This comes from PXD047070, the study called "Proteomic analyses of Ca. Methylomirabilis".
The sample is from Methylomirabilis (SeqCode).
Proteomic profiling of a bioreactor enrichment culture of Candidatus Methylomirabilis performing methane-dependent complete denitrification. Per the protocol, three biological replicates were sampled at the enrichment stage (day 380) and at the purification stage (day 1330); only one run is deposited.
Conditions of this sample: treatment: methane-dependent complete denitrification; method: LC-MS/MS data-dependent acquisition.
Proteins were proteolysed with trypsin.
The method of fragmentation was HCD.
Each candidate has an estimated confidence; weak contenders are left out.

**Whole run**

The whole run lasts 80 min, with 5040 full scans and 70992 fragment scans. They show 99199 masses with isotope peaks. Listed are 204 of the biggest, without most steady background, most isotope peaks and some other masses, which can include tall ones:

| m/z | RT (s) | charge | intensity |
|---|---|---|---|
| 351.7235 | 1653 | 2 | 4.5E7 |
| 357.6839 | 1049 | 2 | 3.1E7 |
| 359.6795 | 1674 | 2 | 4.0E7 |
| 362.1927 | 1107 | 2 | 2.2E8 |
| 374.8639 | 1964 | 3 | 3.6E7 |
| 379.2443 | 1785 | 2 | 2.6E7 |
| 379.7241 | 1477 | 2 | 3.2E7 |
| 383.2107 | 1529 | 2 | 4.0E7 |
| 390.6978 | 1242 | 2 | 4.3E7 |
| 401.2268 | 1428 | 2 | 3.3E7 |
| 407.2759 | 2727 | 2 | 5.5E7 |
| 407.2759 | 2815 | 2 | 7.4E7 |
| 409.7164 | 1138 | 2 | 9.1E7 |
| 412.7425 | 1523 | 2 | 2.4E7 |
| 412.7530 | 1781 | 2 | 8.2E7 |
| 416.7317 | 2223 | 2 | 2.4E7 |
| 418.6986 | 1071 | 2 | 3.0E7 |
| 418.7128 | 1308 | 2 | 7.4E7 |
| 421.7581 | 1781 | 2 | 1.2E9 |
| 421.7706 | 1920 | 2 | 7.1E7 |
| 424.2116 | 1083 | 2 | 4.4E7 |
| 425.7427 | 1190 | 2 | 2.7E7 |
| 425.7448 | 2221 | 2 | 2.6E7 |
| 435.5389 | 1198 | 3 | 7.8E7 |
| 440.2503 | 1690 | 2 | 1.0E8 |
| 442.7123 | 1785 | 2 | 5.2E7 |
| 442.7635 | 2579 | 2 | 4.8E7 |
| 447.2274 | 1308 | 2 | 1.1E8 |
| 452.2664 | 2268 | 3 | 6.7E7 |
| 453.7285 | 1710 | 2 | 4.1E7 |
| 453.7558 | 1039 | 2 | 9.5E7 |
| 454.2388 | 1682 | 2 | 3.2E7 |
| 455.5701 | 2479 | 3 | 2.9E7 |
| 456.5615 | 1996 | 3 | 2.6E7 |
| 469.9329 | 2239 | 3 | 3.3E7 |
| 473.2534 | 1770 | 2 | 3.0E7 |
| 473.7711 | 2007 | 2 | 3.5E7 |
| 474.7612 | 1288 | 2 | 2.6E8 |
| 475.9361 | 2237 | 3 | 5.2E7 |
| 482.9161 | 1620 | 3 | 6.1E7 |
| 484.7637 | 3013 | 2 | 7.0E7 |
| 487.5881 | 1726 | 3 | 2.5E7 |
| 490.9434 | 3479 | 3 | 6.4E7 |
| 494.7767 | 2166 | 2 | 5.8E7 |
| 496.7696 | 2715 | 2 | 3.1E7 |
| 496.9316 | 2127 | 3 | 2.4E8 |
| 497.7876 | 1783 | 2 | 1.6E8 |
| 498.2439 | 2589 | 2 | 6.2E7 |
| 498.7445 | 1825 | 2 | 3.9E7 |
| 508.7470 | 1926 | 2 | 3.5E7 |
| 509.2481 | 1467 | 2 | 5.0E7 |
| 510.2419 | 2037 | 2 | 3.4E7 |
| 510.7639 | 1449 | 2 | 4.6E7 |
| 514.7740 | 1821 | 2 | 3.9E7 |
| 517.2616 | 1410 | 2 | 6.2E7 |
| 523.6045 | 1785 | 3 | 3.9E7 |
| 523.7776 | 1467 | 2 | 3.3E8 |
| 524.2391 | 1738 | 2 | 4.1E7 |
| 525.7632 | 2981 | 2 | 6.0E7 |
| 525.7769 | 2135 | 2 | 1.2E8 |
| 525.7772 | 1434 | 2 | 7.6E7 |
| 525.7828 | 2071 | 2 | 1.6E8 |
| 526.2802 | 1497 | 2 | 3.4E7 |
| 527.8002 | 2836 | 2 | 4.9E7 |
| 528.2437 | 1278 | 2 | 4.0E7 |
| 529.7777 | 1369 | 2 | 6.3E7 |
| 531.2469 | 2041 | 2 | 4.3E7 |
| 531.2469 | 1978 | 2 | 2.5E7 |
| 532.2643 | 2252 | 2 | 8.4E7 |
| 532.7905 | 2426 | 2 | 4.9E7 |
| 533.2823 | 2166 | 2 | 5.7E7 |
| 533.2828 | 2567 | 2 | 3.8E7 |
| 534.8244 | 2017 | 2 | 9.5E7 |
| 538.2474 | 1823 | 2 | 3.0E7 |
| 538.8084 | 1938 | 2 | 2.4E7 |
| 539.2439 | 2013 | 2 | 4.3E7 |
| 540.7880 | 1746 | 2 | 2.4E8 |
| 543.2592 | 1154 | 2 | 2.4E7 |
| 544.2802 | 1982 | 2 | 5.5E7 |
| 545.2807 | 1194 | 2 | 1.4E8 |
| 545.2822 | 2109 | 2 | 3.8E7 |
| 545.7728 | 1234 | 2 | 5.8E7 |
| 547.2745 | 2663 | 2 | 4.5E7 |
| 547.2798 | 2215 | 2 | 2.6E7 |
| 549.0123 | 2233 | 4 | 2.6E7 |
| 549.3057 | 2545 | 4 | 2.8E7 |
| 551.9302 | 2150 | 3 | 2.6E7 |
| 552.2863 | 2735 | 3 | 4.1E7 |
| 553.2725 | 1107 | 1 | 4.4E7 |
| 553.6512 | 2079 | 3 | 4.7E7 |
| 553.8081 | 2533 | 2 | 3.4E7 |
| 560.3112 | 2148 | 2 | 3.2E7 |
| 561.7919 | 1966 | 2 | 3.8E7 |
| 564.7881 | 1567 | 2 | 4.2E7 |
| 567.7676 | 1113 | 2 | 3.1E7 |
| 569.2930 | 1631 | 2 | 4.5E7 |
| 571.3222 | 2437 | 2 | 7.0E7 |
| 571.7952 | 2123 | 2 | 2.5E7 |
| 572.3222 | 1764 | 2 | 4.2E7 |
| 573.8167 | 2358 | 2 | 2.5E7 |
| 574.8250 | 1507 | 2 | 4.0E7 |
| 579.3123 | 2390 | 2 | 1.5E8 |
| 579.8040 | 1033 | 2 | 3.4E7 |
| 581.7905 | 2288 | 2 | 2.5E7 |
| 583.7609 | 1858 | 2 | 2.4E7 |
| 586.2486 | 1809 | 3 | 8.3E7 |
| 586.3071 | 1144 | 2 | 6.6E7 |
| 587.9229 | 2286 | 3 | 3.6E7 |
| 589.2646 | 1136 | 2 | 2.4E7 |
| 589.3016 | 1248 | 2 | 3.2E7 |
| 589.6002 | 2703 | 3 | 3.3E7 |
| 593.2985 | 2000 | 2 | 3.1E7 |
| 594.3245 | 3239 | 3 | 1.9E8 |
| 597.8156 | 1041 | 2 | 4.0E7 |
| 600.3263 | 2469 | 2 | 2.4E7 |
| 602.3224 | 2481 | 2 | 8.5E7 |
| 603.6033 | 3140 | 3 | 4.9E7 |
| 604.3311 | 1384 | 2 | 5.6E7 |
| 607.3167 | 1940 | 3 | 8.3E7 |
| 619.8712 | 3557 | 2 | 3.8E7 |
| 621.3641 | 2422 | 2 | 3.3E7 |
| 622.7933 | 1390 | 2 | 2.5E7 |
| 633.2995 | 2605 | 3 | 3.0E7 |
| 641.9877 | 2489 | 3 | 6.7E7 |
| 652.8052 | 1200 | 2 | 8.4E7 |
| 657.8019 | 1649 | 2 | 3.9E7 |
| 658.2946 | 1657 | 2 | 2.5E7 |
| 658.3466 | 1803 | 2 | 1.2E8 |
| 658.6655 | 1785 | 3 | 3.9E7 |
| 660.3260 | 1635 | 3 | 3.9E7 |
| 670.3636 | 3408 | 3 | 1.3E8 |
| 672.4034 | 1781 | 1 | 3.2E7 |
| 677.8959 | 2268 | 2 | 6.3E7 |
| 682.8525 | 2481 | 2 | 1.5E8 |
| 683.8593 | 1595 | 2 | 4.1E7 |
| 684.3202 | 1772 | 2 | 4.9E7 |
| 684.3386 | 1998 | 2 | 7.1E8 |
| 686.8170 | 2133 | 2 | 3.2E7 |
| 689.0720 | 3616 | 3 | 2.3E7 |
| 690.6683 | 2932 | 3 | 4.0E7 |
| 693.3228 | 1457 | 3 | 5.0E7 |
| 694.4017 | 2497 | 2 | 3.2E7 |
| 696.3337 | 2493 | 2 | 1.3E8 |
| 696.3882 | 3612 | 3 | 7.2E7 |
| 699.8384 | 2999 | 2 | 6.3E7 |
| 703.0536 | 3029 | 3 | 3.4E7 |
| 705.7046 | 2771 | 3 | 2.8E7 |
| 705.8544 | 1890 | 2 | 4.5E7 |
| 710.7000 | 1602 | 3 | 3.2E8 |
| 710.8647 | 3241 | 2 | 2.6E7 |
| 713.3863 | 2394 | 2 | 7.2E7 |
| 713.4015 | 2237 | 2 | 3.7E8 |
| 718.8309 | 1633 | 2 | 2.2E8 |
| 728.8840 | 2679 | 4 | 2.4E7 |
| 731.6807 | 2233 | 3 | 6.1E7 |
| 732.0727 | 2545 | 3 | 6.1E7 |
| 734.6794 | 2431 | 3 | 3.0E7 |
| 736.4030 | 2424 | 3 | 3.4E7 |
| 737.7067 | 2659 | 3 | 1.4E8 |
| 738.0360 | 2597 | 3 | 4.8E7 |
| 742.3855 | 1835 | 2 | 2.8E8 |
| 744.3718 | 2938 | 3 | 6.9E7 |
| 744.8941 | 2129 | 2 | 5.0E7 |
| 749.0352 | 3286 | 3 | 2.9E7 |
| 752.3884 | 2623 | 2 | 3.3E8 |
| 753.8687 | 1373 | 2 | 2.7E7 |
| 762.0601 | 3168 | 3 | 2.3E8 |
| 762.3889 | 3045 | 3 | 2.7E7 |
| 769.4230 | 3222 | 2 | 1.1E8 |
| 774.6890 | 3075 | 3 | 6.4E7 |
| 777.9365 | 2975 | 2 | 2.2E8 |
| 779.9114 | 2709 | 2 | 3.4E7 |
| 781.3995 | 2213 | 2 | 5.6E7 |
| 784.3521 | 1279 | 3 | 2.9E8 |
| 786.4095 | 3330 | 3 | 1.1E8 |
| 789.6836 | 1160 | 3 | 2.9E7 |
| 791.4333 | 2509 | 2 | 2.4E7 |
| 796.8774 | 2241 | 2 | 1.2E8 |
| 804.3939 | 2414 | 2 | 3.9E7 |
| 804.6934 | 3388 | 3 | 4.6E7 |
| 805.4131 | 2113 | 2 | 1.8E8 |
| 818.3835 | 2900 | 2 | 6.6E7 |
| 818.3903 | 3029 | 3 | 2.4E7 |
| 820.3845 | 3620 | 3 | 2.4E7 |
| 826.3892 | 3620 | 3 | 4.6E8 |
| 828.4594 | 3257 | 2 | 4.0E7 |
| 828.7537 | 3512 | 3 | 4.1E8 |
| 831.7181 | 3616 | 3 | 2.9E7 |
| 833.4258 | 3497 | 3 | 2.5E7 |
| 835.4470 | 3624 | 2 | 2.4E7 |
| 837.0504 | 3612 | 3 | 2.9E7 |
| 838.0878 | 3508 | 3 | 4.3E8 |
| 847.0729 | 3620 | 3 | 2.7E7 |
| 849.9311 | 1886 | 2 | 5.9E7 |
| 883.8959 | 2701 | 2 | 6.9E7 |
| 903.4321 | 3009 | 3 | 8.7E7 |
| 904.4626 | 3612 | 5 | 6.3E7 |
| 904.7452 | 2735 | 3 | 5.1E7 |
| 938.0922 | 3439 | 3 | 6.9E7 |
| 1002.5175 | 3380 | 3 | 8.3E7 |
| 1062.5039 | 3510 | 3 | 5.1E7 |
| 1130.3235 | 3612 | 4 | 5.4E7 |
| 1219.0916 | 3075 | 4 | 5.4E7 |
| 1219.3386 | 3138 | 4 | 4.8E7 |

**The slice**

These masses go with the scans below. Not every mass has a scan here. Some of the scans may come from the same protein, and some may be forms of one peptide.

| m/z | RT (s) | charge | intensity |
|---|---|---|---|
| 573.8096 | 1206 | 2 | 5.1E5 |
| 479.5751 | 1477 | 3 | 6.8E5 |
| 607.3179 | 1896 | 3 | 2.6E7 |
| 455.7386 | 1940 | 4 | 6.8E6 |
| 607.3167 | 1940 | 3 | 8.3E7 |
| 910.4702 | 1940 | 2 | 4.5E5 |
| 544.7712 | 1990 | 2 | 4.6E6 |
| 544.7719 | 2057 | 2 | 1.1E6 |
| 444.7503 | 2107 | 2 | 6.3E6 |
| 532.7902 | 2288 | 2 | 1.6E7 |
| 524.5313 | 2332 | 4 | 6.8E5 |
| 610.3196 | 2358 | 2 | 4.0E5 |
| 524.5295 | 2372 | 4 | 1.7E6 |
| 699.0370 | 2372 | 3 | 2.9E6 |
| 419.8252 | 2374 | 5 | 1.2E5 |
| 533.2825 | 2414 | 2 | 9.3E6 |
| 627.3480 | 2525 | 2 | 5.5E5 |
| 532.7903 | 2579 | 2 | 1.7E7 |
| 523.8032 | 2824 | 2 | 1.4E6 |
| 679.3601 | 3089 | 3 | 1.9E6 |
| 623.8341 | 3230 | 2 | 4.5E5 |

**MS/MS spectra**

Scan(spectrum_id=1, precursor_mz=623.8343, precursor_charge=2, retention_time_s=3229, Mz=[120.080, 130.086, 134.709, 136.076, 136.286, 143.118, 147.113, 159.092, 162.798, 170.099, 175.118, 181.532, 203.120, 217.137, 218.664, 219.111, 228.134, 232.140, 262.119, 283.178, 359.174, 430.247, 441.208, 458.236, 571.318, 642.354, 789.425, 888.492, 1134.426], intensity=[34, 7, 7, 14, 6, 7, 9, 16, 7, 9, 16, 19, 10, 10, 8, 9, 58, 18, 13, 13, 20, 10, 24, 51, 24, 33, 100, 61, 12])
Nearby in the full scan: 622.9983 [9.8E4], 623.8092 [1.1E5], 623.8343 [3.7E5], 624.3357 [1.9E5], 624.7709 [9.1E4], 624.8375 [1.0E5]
Ion assignments: 789.425 [b8], 888.492 [y8], 228.134 [b3], 120.080 [F immonium], 642.354 [y6], 571.318 [y5], 441.208 [y4-NH3], 359.174 [b4], 232.140 [y2], 175.118 [y1], 219.111 [int. FA]
Match: GGLMVFALPEGR
Est. probability: 99%

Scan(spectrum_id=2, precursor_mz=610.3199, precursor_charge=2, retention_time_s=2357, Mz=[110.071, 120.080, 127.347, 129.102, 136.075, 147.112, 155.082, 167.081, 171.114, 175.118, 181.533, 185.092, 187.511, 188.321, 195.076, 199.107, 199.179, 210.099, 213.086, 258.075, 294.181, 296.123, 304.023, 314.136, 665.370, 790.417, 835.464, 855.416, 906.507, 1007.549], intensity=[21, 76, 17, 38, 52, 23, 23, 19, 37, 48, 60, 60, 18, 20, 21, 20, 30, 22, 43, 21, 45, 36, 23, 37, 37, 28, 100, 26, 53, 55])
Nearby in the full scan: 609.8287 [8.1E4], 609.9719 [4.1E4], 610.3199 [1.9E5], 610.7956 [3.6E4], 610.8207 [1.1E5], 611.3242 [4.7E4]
Ion assignments: 835.464 [y9], 120.080 [F immonium], 185.092 [a2], 1007.549 [y11], 906.507 [y10], 294.181 [y2], 213.086 [b2], 129.102 [y1-H2O], 314.136 [b3], 665.370 [y7], 171.114 [int. GL], 296.123 [b3-H2O], 855.416 [b10], 147.112 [y1], 195.076 [b2-H2O], 199.107 [int. PT]
Match: DPTAGLGSVGAFK
Est. probability: 99%

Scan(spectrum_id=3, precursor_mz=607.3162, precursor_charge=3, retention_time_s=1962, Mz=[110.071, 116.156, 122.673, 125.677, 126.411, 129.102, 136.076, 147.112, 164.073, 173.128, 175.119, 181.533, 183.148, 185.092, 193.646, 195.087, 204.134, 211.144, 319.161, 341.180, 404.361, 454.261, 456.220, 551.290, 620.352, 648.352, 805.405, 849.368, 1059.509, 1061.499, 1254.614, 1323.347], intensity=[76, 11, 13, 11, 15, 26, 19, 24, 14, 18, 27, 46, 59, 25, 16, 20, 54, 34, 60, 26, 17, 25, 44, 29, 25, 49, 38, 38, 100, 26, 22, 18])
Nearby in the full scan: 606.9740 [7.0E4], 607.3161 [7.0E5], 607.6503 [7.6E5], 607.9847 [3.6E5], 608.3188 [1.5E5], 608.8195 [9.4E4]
Ion assignments: 1059.509 [y9], 110.071 [H immonium], 319.161 [y3], 183.148 [a2], 204.134 [y2], 456.220 [y4], 805.405 [y15 2+], 849.368 [y7], 211.144 [b2], 341.180 [int. PSGV], 129.102 [y1-H2O], 185.092 [int. PS], 454.261 [b5], 147.112 [y1], 195.087 [int. GH], 136.076 [Y immonium]
Match: LPSGVIGHPITYEHN[+0.9840]GK
Est. probability: 99%

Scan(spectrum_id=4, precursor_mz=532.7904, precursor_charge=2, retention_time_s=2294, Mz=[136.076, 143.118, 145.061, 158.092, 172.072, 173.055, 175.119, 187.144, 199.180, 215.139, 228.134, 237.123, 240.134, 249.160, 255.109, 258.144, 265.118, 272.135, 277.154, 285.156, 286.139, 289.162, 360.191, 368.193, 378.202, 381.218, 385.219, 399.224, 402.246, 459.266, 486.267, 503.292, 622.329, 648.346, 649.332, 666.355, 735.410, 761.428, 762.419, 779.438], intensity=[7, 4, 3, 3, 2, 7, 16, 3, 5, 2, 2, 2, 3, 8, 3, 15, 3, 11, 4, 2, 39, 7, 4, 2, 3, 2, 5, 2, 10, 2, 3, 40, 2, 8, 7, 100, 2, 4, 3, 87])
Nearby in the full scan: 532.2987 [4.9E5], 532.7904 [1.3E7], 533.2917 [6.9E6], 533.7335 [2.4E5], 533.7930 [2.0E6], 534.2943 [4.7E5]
Ion assignments: 666.355 [y5], 779.438 [y6], 503.292 [y4], 286.139 [b3], 175.119 [y1], 258.144 [a3], 272.135 [y2-NH3], 402.246 [y3], 249.160 [int. IY-CO], 648.346 [y5-H2O], 173.055 [b2], 136.076 [Y immonium], 649.332 [y5-NH3], 289.162 [y2], 385.219 [y3-NH3], 277.154 [int. IY], 360.191 [int. IYT-H2O], 761.428 [y6-H2O], 378.202 [int. IYT], 762.419 [y6-NH3], 486.267 [y4-NH3], 145.061 [a2], 158.092 [y1-NH3], 265.118 [int. YT], 187.144 [int. TL-CO], 399.224 [b4], 215.139 [int. TL], 228.134 [int. LN], 237.123 [int. YT-CO]
Match: N[+0.9840]GIIYTLNR
Est. probability: 98%

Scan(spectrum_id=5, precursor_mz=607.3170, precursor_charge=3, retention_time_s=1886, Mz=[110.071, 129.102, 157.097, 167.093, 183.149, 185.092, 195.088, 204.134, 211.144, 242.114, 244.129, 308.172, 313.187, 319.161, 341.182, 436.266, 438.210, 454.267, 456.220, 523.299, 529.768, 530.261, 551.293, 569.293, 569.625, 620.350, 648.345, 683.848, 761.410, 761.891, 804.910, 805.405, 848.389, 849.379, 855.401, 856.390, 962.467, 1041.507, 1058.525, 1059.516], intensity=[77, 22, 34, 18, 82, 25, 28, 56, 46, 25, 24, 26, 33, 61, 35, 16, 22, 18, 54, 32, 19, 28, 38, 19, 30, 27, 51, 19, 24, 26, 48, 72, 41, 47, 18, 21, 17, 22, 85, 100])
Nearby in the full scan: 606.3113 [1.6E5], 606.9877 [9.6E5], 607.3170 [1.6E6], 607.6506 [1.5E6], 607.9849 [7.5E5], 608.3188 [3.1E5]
The same precursor as scan 3. The peaks in common include scan 3's b2, b5, y2, y3, y4, y7, y9 and y15 2+.
Ion assignments: 1059.516 [y9], 183.149 [a2], 110.071 [H immonium], 805.405 [y15 2+], 319.161 [y3], 204.134 [y2], 456.220 [y4], 849.379 [y7], 211.144 [b2], 341.182 [int. PSGV], 157.097 [int. GV], 569.625 [y16 3+], 195.088 [int. GH], 530.261 [y9 2+], 761.891 [y14 2+], 308.172 [int. IGH], 242.114 [int. PSG], 185.092 [int. PS], 244.129 [int. SGV], 1041.507 [y9-H2O], 129.102 [y1-H2O], 438.210 [y4-H2O], 683.848 [y12 2+], 167.093 [int. GH-CO], 454.267 [b5], 962.467 [y8]
Match: LPSGVIGHPITYEHN[+0.9840]GK
Est. probability: 99%

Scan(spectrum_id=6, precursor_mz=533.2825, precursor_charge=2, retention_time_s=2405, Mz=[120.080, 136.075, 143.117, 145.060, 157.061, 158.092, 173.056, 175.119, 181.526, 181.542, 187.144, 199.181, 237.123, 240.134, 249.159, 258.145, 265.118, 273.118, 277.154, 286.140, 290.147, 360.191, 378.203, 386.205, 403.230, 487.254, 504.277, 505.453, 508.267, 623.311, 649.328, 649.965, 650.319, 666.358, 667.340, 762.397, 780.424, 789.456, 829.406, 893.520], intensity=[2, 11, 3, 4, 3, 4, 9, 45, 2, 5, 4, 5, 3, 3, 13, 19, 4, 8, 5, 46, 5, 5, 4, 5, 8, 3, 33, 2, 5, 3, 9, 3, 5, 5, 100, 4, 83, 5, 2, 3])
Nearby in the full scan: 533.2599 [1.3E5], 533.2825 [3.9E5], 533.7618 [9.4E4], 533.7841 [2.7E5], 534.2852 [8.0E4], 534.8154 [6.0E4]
Compared with scan 4, the neutral mass is about 0.98 Da heavier. Shared peaks include scan 4's b2, b3 and y1. Moved by the same mass: that scan's y2 to 290.147, y3 to 403.230, y4 to 504.277, y5 to 667.340, y6 to 780.424.
Ion assignments: 667.340 [y5], 780.424 [y6], 286.140 [b3], 175.119 [y1], 504.277 [y4], 258.145 [a3], 249.159 [int. IY-CO], 136.075 [Y immonium], 649.328 [y5-H2O], 173.056 [b2], 403.230 [y3], 273.118 [y2-NH3], 360.191 [int. IYT-H2O], 290.147 [y2], 277.154 [int. IY], 386.205 [y3-NH3], 650.319 [y5-NH3], 265.118 [int. YT], 158.092 [y1-NH3], 378.203 [int. IYT], 145.060 [a2], 237.123 [int. YT-CO], 487.254 [y4-NH3]
Match: N[+0.9840]GIIYTLN[+0.9840]R
Est. probability: 98%

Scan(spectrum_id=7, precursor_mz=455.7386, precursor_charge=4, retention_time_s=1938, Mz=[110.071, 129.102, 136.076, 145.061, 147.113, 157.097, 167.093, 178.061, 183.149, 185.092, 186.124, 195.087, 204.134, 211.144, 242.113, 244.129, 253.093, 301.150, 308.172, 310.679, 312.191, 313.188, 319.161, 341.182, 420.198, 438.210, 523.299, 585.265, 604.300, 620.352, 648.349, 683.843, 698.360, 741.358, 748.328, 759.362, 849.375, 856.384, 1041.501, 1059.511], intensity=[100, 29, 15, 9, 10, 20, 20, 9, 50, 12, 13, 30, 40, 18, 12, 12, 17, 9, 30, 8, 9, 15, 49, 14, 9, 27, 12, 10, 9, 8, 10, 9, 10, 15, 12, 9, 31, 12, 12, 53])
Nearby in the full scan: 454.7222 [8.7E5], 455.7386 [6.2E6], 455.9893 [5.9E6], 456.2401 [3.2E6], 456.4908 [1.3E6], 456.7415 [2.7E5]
Same neutral mass as scan 3, in a different charge state and at about the same time. Shared peaks include that scan's b2, y1, y2, y3, y7 and y9.
Ion assignments: 110.071 [H immonium], 1059.511 [y9], 183.149 [a2], 319.161 [y3], 204.134 [y2], 849.375 [y7], 308.172 [int. IGH], 195.087 [int. GH], 129.102 [y1-H2O], 438.210 [y4-H2O], 157.097 [int. GV], 167.093 [int. GH-CO], 211.144 [b2], 253.093 [int. HN[+0.9840]], 741.358 [int. PITYEH], 136.076 [Y immonium], 341.182 [int. PSGV], 186.124 [y2-H2O], 748.328 [y6], 1041.501 [y9-H2O], 185.092 [int. PS], 244.129 [int. SGV], 242.113 [int. PSG], 147.113 [y1], 585.265 [y5], 312.191 [int. PIT], 145.061 [int. SG], 301.150 [y3-H2O], 604.300 [int. PITYE], 683.843 [y12 2+]
Match: LPSGVIGHPITYEHN[+0.9840]GK
Est. probability: 99%

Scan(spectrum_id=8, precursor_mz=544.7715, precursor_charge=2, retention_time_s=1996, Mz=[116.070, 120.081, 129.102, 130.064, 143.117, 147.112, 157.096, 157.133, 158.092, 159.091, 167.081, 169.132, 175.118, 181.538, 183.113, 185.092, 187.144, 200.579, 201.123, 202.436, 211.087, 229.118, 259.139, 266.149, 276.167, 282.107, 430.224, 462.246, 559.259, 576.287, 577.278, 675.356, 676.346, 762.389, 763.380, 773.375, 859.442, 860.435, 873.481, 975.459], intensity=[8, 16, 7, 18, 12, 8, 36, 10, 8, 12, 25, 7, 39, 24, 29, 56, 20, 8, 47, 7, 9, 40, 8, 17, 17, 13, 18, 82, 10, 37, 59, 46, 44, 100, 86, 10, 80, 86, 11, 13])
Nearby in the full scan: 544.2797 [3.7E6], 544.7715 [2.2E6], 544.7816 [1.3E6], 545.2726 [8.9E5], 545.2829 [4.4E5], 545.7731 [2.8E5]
Ion assignments: 860.435 [y7], 763.380 [y6], 462.246 [y3], 577.278 [y4], 185.092 [int. PS], 201.123 [a2], 676.346 [y5], 229.118 [b2], 175.118 [y1], 157.096 [int. PS-CO], 167.081 [int. PS-H2O], 276.167 [y2], 975.459 [y8], 159.091 [W immonium], 559.259 [y4-H2O], 259.139 [y2-NH3], 158.092 [y1-NH3]
Match: IDPSVN[+0.9840]WTR
Est. probability: 95%

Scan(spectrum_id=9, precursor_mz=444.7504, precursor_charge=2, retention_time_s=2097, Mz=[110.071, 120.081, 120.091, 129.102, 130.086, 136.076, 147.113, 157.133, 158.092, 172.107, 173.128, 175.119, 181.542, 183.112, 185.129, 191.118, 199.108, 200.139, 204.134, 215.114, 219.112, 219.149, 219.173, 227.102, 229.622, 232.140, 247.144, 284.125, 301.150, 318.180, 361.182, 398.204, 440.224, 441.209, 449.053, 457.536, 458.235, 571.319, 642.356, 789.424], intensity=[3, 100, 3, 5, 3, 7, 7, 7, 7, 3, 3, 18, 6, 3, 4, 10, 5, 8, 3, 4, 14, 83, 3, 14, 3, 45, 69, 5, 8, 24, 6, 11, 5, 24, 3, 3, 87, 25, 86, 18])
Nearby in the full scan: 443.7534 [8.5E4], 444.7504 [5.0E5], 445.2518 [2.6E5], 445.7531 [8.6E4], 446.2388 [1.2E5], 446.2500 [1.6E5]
Relative to scan 1, this peptide measures about 358.17 Da lighter. Recurring here: scan 1's y1, y2, y5 and y6.
Ion assignments: 120.081 [F immonium], 458.235 [y4], 642.356 [y6], 219.149 [a2], 247.144 [b2], 232.140 [y2], 571.319 [y5], 318.180 [b3], 441.209 [y4-NH3], 789.424 [y7], 175.119 [y1], 227.102 [int. PE], 219.112 [int. FA], 191.118 [int. FA-CO], 157.133 [int. AL-CO], 158.092 [y1-NH3], 361.182 [y3], 199.108 [int. PE-CO], 440.224 [y4-H2O], 284.125 [int. PEG], 215.114 [y2-NH3], 185.129 [int. AL], 229.622 [y4 2+]
Match: VFALPEGR
Est. probability: 99%

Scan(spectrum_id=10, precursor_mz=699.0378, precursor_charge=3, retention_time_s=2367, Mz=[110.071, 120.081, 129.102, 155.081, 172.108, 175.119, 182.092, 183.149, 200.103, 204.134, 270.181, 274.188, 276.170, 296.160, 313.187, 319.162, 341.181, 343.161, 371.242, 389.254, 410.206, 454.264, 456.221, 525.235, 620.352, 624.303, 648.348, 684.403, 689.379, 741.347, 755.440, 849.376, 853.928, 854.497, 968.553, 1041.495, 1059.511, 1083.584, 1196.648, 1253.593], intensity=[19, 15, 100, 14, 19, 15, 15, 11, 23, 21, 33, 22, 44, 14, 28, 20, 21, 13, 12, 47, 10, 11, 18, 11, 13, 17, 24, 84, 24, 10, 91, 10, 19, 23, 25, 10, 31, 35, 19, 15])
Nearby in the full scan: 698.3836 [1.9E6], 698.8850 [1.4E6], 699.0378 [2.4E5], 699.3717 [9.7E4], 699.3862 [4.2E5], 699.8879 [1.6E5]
Against scan 5, the neutral mass is about 275.16 Da heavier. Recurring here: scan 5's y2, y3, y4, y7 and y9.
Ion assignments: 129.102 [y1-H2O], 389.254 [b3], 276.170 [b2], 270.181 [int. GVI], 1059.511 [y9], 341.181 [int. PSGV], 204.134 [y2], 319.162 [y3], 853.928 [y16 2+], 110.071 [H immonium], 456.221 [y4], 120.081 [F immonium], 1253.593 [y11], 371.242 [b3-H2O], 454.264 [int. PSGVI], 1041.495 [y9-H2O], 849.376 [y7]
Match: FKLPSGVIGHPITYEHN[+0.9840]GK
Est. probability: 90%

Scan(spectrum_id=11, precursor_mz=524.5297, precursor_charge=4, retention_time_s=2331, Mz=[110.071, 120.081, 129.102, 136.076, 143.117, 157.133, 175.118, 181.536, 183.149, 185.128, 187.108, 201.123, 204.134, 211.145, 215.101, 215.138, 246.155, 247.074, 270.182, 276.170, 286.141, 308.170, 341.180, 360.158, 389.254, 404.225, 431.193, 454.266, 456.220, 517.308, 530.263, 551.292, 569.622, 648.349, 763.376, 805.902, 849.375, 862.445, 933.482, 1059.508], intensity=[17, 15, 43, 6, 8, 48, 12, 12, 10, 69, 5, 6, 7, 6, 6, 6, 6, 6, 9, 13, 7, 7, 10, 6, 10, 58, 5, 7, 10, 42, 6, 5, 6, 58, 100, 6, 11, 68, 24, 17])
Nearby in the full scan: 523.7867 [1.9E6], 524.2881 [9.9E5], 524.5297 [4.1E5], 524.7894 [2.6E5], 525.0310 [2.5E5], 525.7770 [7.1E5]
The same neutral mass as scan 10, at another charge. The peaks in common include scan 10's b2, b3, y2, y4, y7 and y9.
Ion assignments: 129.102 [y1-H2O], 1059.508 [y9], 110.071 [H immonium], 120.081 [F immonium], 276.170 [b2], 849.375 [y7], 456.220 [y4], 389.254 [b3], 204.134 [y2], 530.263 [y9 2+], 569.622 [y16 3+], 136.076 [Y immonium], 187.108 [y2-NH3]
Match: FKLPSGVIGHPITYEHN[+0.9840]GK
Est. probability: 85%
Close rivals: anything else (15%)

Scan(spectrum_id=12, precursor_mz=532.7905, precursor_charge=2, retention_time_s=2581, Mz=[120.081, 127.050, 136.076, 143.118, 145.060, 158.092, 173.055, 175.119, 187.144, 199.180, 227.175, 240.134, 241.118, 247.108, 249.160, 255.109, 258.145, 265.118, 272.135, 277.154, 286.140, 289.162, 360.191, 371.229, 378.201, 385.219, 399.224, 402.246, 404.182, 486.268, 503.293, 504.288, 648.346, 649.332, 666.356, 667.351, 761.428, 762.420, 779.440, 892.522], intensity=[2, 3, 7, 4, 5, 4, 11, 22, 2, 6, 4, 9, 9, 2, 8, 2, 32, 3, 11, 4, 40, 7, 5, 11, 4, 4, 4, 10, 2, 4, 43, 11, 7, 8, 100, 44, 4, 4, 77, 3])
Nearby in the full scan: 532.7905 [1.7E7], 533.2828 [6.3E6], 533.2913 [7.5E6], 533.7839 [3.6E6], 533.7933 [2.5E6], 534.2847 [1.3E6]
The same precursor as scan 4, but 5 min later. Recurring here: that scan's b3, b4, y1, y2, y3, y4, y5 and y6.
Ion assignments: 666.356 [y5], 779.440 [y6], 503.293 [y4], 286.140 [b3], 258.145 [a3], 175.119 [y1], 272.135 [y2-NH3], 371.229 [a4], 173.055 [b2], 402.246 [y3], 649.332 [y5-NH3], 249.160 [int. IY-CO], 289.162 [y2], 136.076 [Y immonium], 648.346 [y5-H2O], 199.180 [int. II-CO], 145.060 [a2], 360.191 [int. IYT-H2O], 762.420 [y6-NH3], 277.154 [int. IY], 385.219 [y3-NH3], 486.268 [y4-NH3], 761.428 [y6-H2O], 158.092 [y1-NH3], 399.224 [b4], 378.201 [int. IYT], 227.175 [int. II], 892.522 [y7], 265.118 [int. YT], 247.108 [int. YT-H2O]
Match: N[+0.9840]GIIYTLNR
Est. probability: 98%

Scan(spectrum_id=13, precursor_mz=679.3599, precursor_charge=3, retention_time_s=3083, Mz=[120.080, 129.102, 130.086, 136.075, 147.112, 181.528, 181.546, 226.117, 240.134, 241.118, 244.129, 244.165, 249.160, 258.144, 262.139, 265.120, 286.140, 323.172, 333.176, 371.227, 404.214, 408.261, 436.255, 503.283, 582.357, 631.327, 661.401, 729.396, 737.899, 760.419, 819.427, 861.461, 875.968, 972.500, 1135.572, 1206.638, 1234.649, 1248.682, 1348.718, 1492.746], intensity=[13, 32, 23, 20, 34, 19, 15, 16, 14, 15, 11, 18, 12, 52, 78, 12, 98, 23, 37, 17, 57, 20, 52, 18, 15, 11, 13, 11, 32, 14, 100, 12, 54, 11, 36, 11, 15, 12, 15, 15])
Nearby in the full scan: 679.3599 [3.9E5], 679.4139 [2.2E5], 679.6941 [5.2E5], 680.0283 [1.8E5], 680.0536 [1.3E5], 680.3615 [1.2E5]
Ion assignments: 819.427 [y15 2+], 286.140 [b3], 262.139 [y2], 404.214 [y4], 875.968 [y16 2+], 258.144 [a3], 333.176 [y3], 147.112 [y1], 129.102 [y1-H2O], 737.899 [y14 2+], 130.086 [y1-NH3], 136.075 [Y immonium], 503.283 [y5], 371.227 [int. SLVA], 760.419 [y8], 861.461 [y9], 265.120 [int. YT], 244.129 [y2-H2O], 972.500 [y10-H2O]
Match: N[+0.9840]GIIYTLNRETGSLVAADK
Est. probability: 95%

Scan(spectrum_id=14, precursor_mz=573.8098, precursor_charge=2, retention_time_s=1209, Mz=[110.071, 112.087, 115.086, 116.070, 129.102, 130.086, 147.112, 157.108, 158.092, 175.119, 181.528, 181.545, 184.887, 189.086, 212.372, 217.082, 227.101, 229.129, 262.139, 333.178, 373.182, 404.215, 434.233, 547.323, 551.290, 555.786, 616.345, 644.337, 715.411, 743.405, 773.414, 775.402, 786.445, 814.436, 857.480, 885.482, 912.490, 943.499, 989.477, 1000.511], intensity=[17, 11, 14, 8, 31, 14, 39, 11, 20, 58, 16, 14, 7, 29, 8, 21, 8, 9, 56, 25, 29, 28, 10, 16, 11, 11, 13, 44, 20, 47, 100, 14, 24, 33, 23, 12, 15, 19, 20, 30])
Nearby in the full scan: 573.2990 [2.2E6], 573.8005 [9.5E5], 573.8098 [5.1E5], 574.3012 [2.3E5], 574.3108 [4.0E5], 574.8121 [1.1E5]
Against scan 13, the neutral mass is about 889.45 Da lighter. Shared peaks include that scan's y1, y2, y3 and y4.
Ion assignments: 262.139 [y2], 743.405 [b7], 644.337 [b6], 147.112 [y1], 814.436 [b8], 129.102 [y1-H2O], 1000.511 [b10], 404.215 [y4], 333.178 [y3], 786.445 [a8], 857.480 [a9], 715.411 [a7], 130.086 [y1-NH3], 616.345 [a6], 885.482 [b9], 112.087 [R-NH3 immonium], 434.233 [b9-H2O 2+]
Match: RETGSLVAADK
Est. probability: 99%

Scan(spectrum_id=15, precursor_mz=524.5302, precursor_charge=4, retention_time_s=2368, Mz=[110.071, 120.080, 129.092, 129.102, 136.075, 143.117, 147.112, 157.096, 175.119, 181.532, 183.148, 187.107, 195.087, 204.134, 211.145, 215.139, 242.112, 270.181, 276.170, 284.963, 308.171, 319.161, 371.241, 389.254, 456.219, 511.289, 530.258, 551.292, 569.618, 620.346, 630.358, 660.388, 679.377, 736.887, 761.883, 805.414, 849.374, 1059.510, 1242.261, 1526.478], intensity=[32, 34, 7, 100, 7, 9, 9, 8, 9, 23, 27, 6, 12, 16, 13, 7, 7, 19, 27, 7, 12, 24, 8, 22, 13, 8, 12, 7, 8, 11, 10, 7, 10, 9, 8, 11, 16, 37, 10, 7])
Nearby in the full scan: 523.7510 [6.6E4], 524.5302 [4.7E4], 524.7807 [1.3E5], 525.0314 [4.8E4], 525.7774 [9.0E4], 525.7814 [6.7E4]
Same neutral mass as scan 10, in a different charge state and at about the same time. Recurring here: that scan's b2, b3, y2, y3, y4, y7 and y9.
Ion assignments: 129.102 [y1-H2O], 1059.510 [y9], 120.080 [F immonium], 110.071 [H immonium], 276.170 [b2], 183.148 [int. LP-CO], 319.161 [y3], 389.254 [b3], 270.181 [int. GVI], 204.134 [y2], 849.374 [y7], 211.145 [int. LP], 456.219 [y4], 195.087 [int. GH], 308.171 [int. IGH], 530.258 [y9 2+], 630.358 [b6], 147.112 [y1], 371.241 [b3-H2O], 761.883 [y14 2+], 157.096 [int. GV], 569.618 [y16 3+], 511.289 [int. PSGVIG], 215.139 [int. IT], 136.075 [Y immonium], 242.112 [int. PSG], 187.107 [y2-NH3]
Match: FKLPSGVIGHPITYEHN[+0.9840]GK
Est. probability: 99%

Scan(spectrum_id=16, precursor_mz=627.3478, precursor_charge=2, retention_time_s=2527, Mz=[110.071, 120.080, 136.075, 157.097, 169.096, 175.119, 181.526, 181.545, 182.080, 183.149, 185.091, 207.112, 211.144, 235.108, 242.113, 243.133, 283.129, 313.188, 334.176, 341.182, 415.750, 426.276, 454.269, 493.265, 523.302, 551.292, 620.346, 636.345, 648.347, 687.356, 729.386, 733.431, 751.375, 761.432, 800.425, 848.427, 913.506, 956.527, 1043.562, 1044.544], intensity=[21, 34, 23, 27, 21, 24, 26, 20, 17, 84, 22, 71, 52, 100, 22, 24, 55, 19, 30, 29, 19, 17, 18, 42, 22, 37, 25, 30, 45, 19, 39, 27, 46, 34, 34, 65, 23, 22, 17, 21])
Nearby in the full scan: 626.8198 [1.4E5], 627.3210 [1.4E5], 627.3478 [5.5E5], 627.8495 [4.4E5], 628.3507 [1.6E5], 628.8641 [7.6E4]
Relative to scan 7, the neutral mass is about 566.24 Da lighter. Shared peaks include that scan's b2. Moved by the same mass: scan 7's y6 to 182.080 (y1 here), y7 to 283.129 (y2 here), y9 to 493.265 (y4 here).
Ion assignments: 183.149 [a2], 283.129 [y2], 211.144 [b2], 493.265 [y4], 761.432 [b8], 800.425 [y7], 341.182 [int. PSGV], 136.075 [Y immonium], 956.527 [y9], 242.113 [int. PSG], 110.071 [H immonium], 687.356 [y6], 454.269 [b5], 1043.562 [y10], 182.080 [y1]
Match: LPSGVIGHPITY
Est. probability: 99%

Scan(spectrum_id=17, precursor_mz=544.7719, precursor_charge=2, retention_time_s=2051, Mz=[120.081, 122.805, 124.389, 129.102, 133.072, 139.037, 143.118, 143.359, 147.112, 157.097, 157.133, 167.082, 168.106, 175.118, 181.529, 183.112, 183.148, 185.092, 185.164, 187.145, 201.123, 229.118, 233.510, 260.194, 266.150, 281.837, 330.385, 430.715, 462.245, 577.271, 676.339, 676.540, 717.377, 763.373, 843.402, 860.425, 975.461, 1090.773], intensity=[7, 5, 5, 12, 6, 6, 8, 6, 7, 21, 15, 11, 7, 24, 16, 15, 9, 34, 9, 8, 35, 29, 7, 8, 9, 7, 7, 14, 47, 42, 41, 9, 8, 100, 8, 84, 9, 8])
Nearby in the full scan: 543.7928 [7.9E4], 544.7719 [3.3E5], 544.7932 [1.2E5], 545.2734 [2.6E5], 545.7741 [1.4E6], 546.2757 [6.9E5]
Same precursor as scan 8. Recurring here: scan 8's b2, y1, y3, y4, y5, y6 and y7.
Ion assignments: 763.373 [y6], 860.425 [y7], 462.245 [y3], 577.271 [y4], 676.339 [y5], 201.123 [a2], 185.092 [int. PS], 229.118 [b2], 175.118 [y1], 157.097 [int. PS-CO], 430.715 [y7 2+], 167.082 [int. PS-H2O], 843.402 [y7-NH3]
Match: IDPSVN[+0.9840]WTR
Est. probability: 99%

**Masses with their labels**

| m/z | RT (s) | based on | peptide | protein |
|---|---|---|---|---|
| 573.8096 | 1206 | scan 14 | RETGSLVAADK | mxaF |
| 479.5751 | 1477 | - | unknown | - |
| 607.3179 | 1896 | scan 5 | LPSGVIGHPITYEHN[+0.9840]GK | mxaF |
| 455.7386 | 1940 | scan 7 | LPSGVIGHPITYEHN[+0.9840]GK | mxaF |
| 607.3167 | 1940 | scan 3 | LPSGVIGHPITYEHN[+0.9840]GK | mxaF |
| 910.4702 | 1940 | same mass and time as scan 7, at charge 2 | LPSGVIGHPITYEHN[+0.9840]GK | mxaF |
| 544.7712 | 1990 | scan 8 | IDPSVN[+0.9840]WTR | mxaF |
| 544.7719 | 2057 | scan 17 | IDPSVN[+0.9840]WTR | mxaF |
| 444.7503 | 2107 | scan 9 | VFALPEGR | mxaF |
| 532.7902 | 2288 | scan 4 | N[+0.9840]GIIYTLNR | mxaF |
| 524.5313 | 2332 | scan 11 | FKLPSGVIGHPITYEHN[+0.9840]GK | mxaF |
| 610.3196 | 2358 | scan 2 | DPTAGLGSVGAFK | mxaF |
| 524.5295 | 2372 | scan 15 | FKLPSGVIGHPITYEHN[+0.9840]GK | mxaF |
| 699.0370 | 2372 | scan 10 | FKLPSGVIGHPITYEHN[+0.9840]GK | mxaF |
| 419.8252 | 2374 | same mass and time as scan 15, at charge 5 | FKLPSGVIGHPITYEHN[+0.9840]GK | mxaF |
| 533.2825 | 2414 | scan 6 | N[+0.9840]GIIYTLN[+0.9840]R | mxaF |
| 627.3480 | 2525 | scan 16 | LPSGVIGHPITY | mxaF |
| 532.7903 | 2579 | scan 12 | N[+0.9840]GIIYTLNR | mxaF |
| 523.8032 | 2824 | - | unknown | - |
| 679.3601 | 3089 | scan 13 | N[+0.9840]GIIYTLNRETGSLVAADK | mxaF |
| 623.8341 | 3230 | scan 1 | GGLMVFALPEGR | mxaF |

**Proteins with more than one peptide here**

- Scans 1, 2, 3, 4, 5, 6, 7, 8, 9, 10, 11, 12, 13, 14, 15, 16 and 17: 10 peptides of Methanol dehydrogenase large subunit (MxaF1) (mxaF, D5MI78, Methylomirabilis oxygeniifera). These scans cover residues 355-382, 527-545, 568-580 and 590-601 of its 601 residues.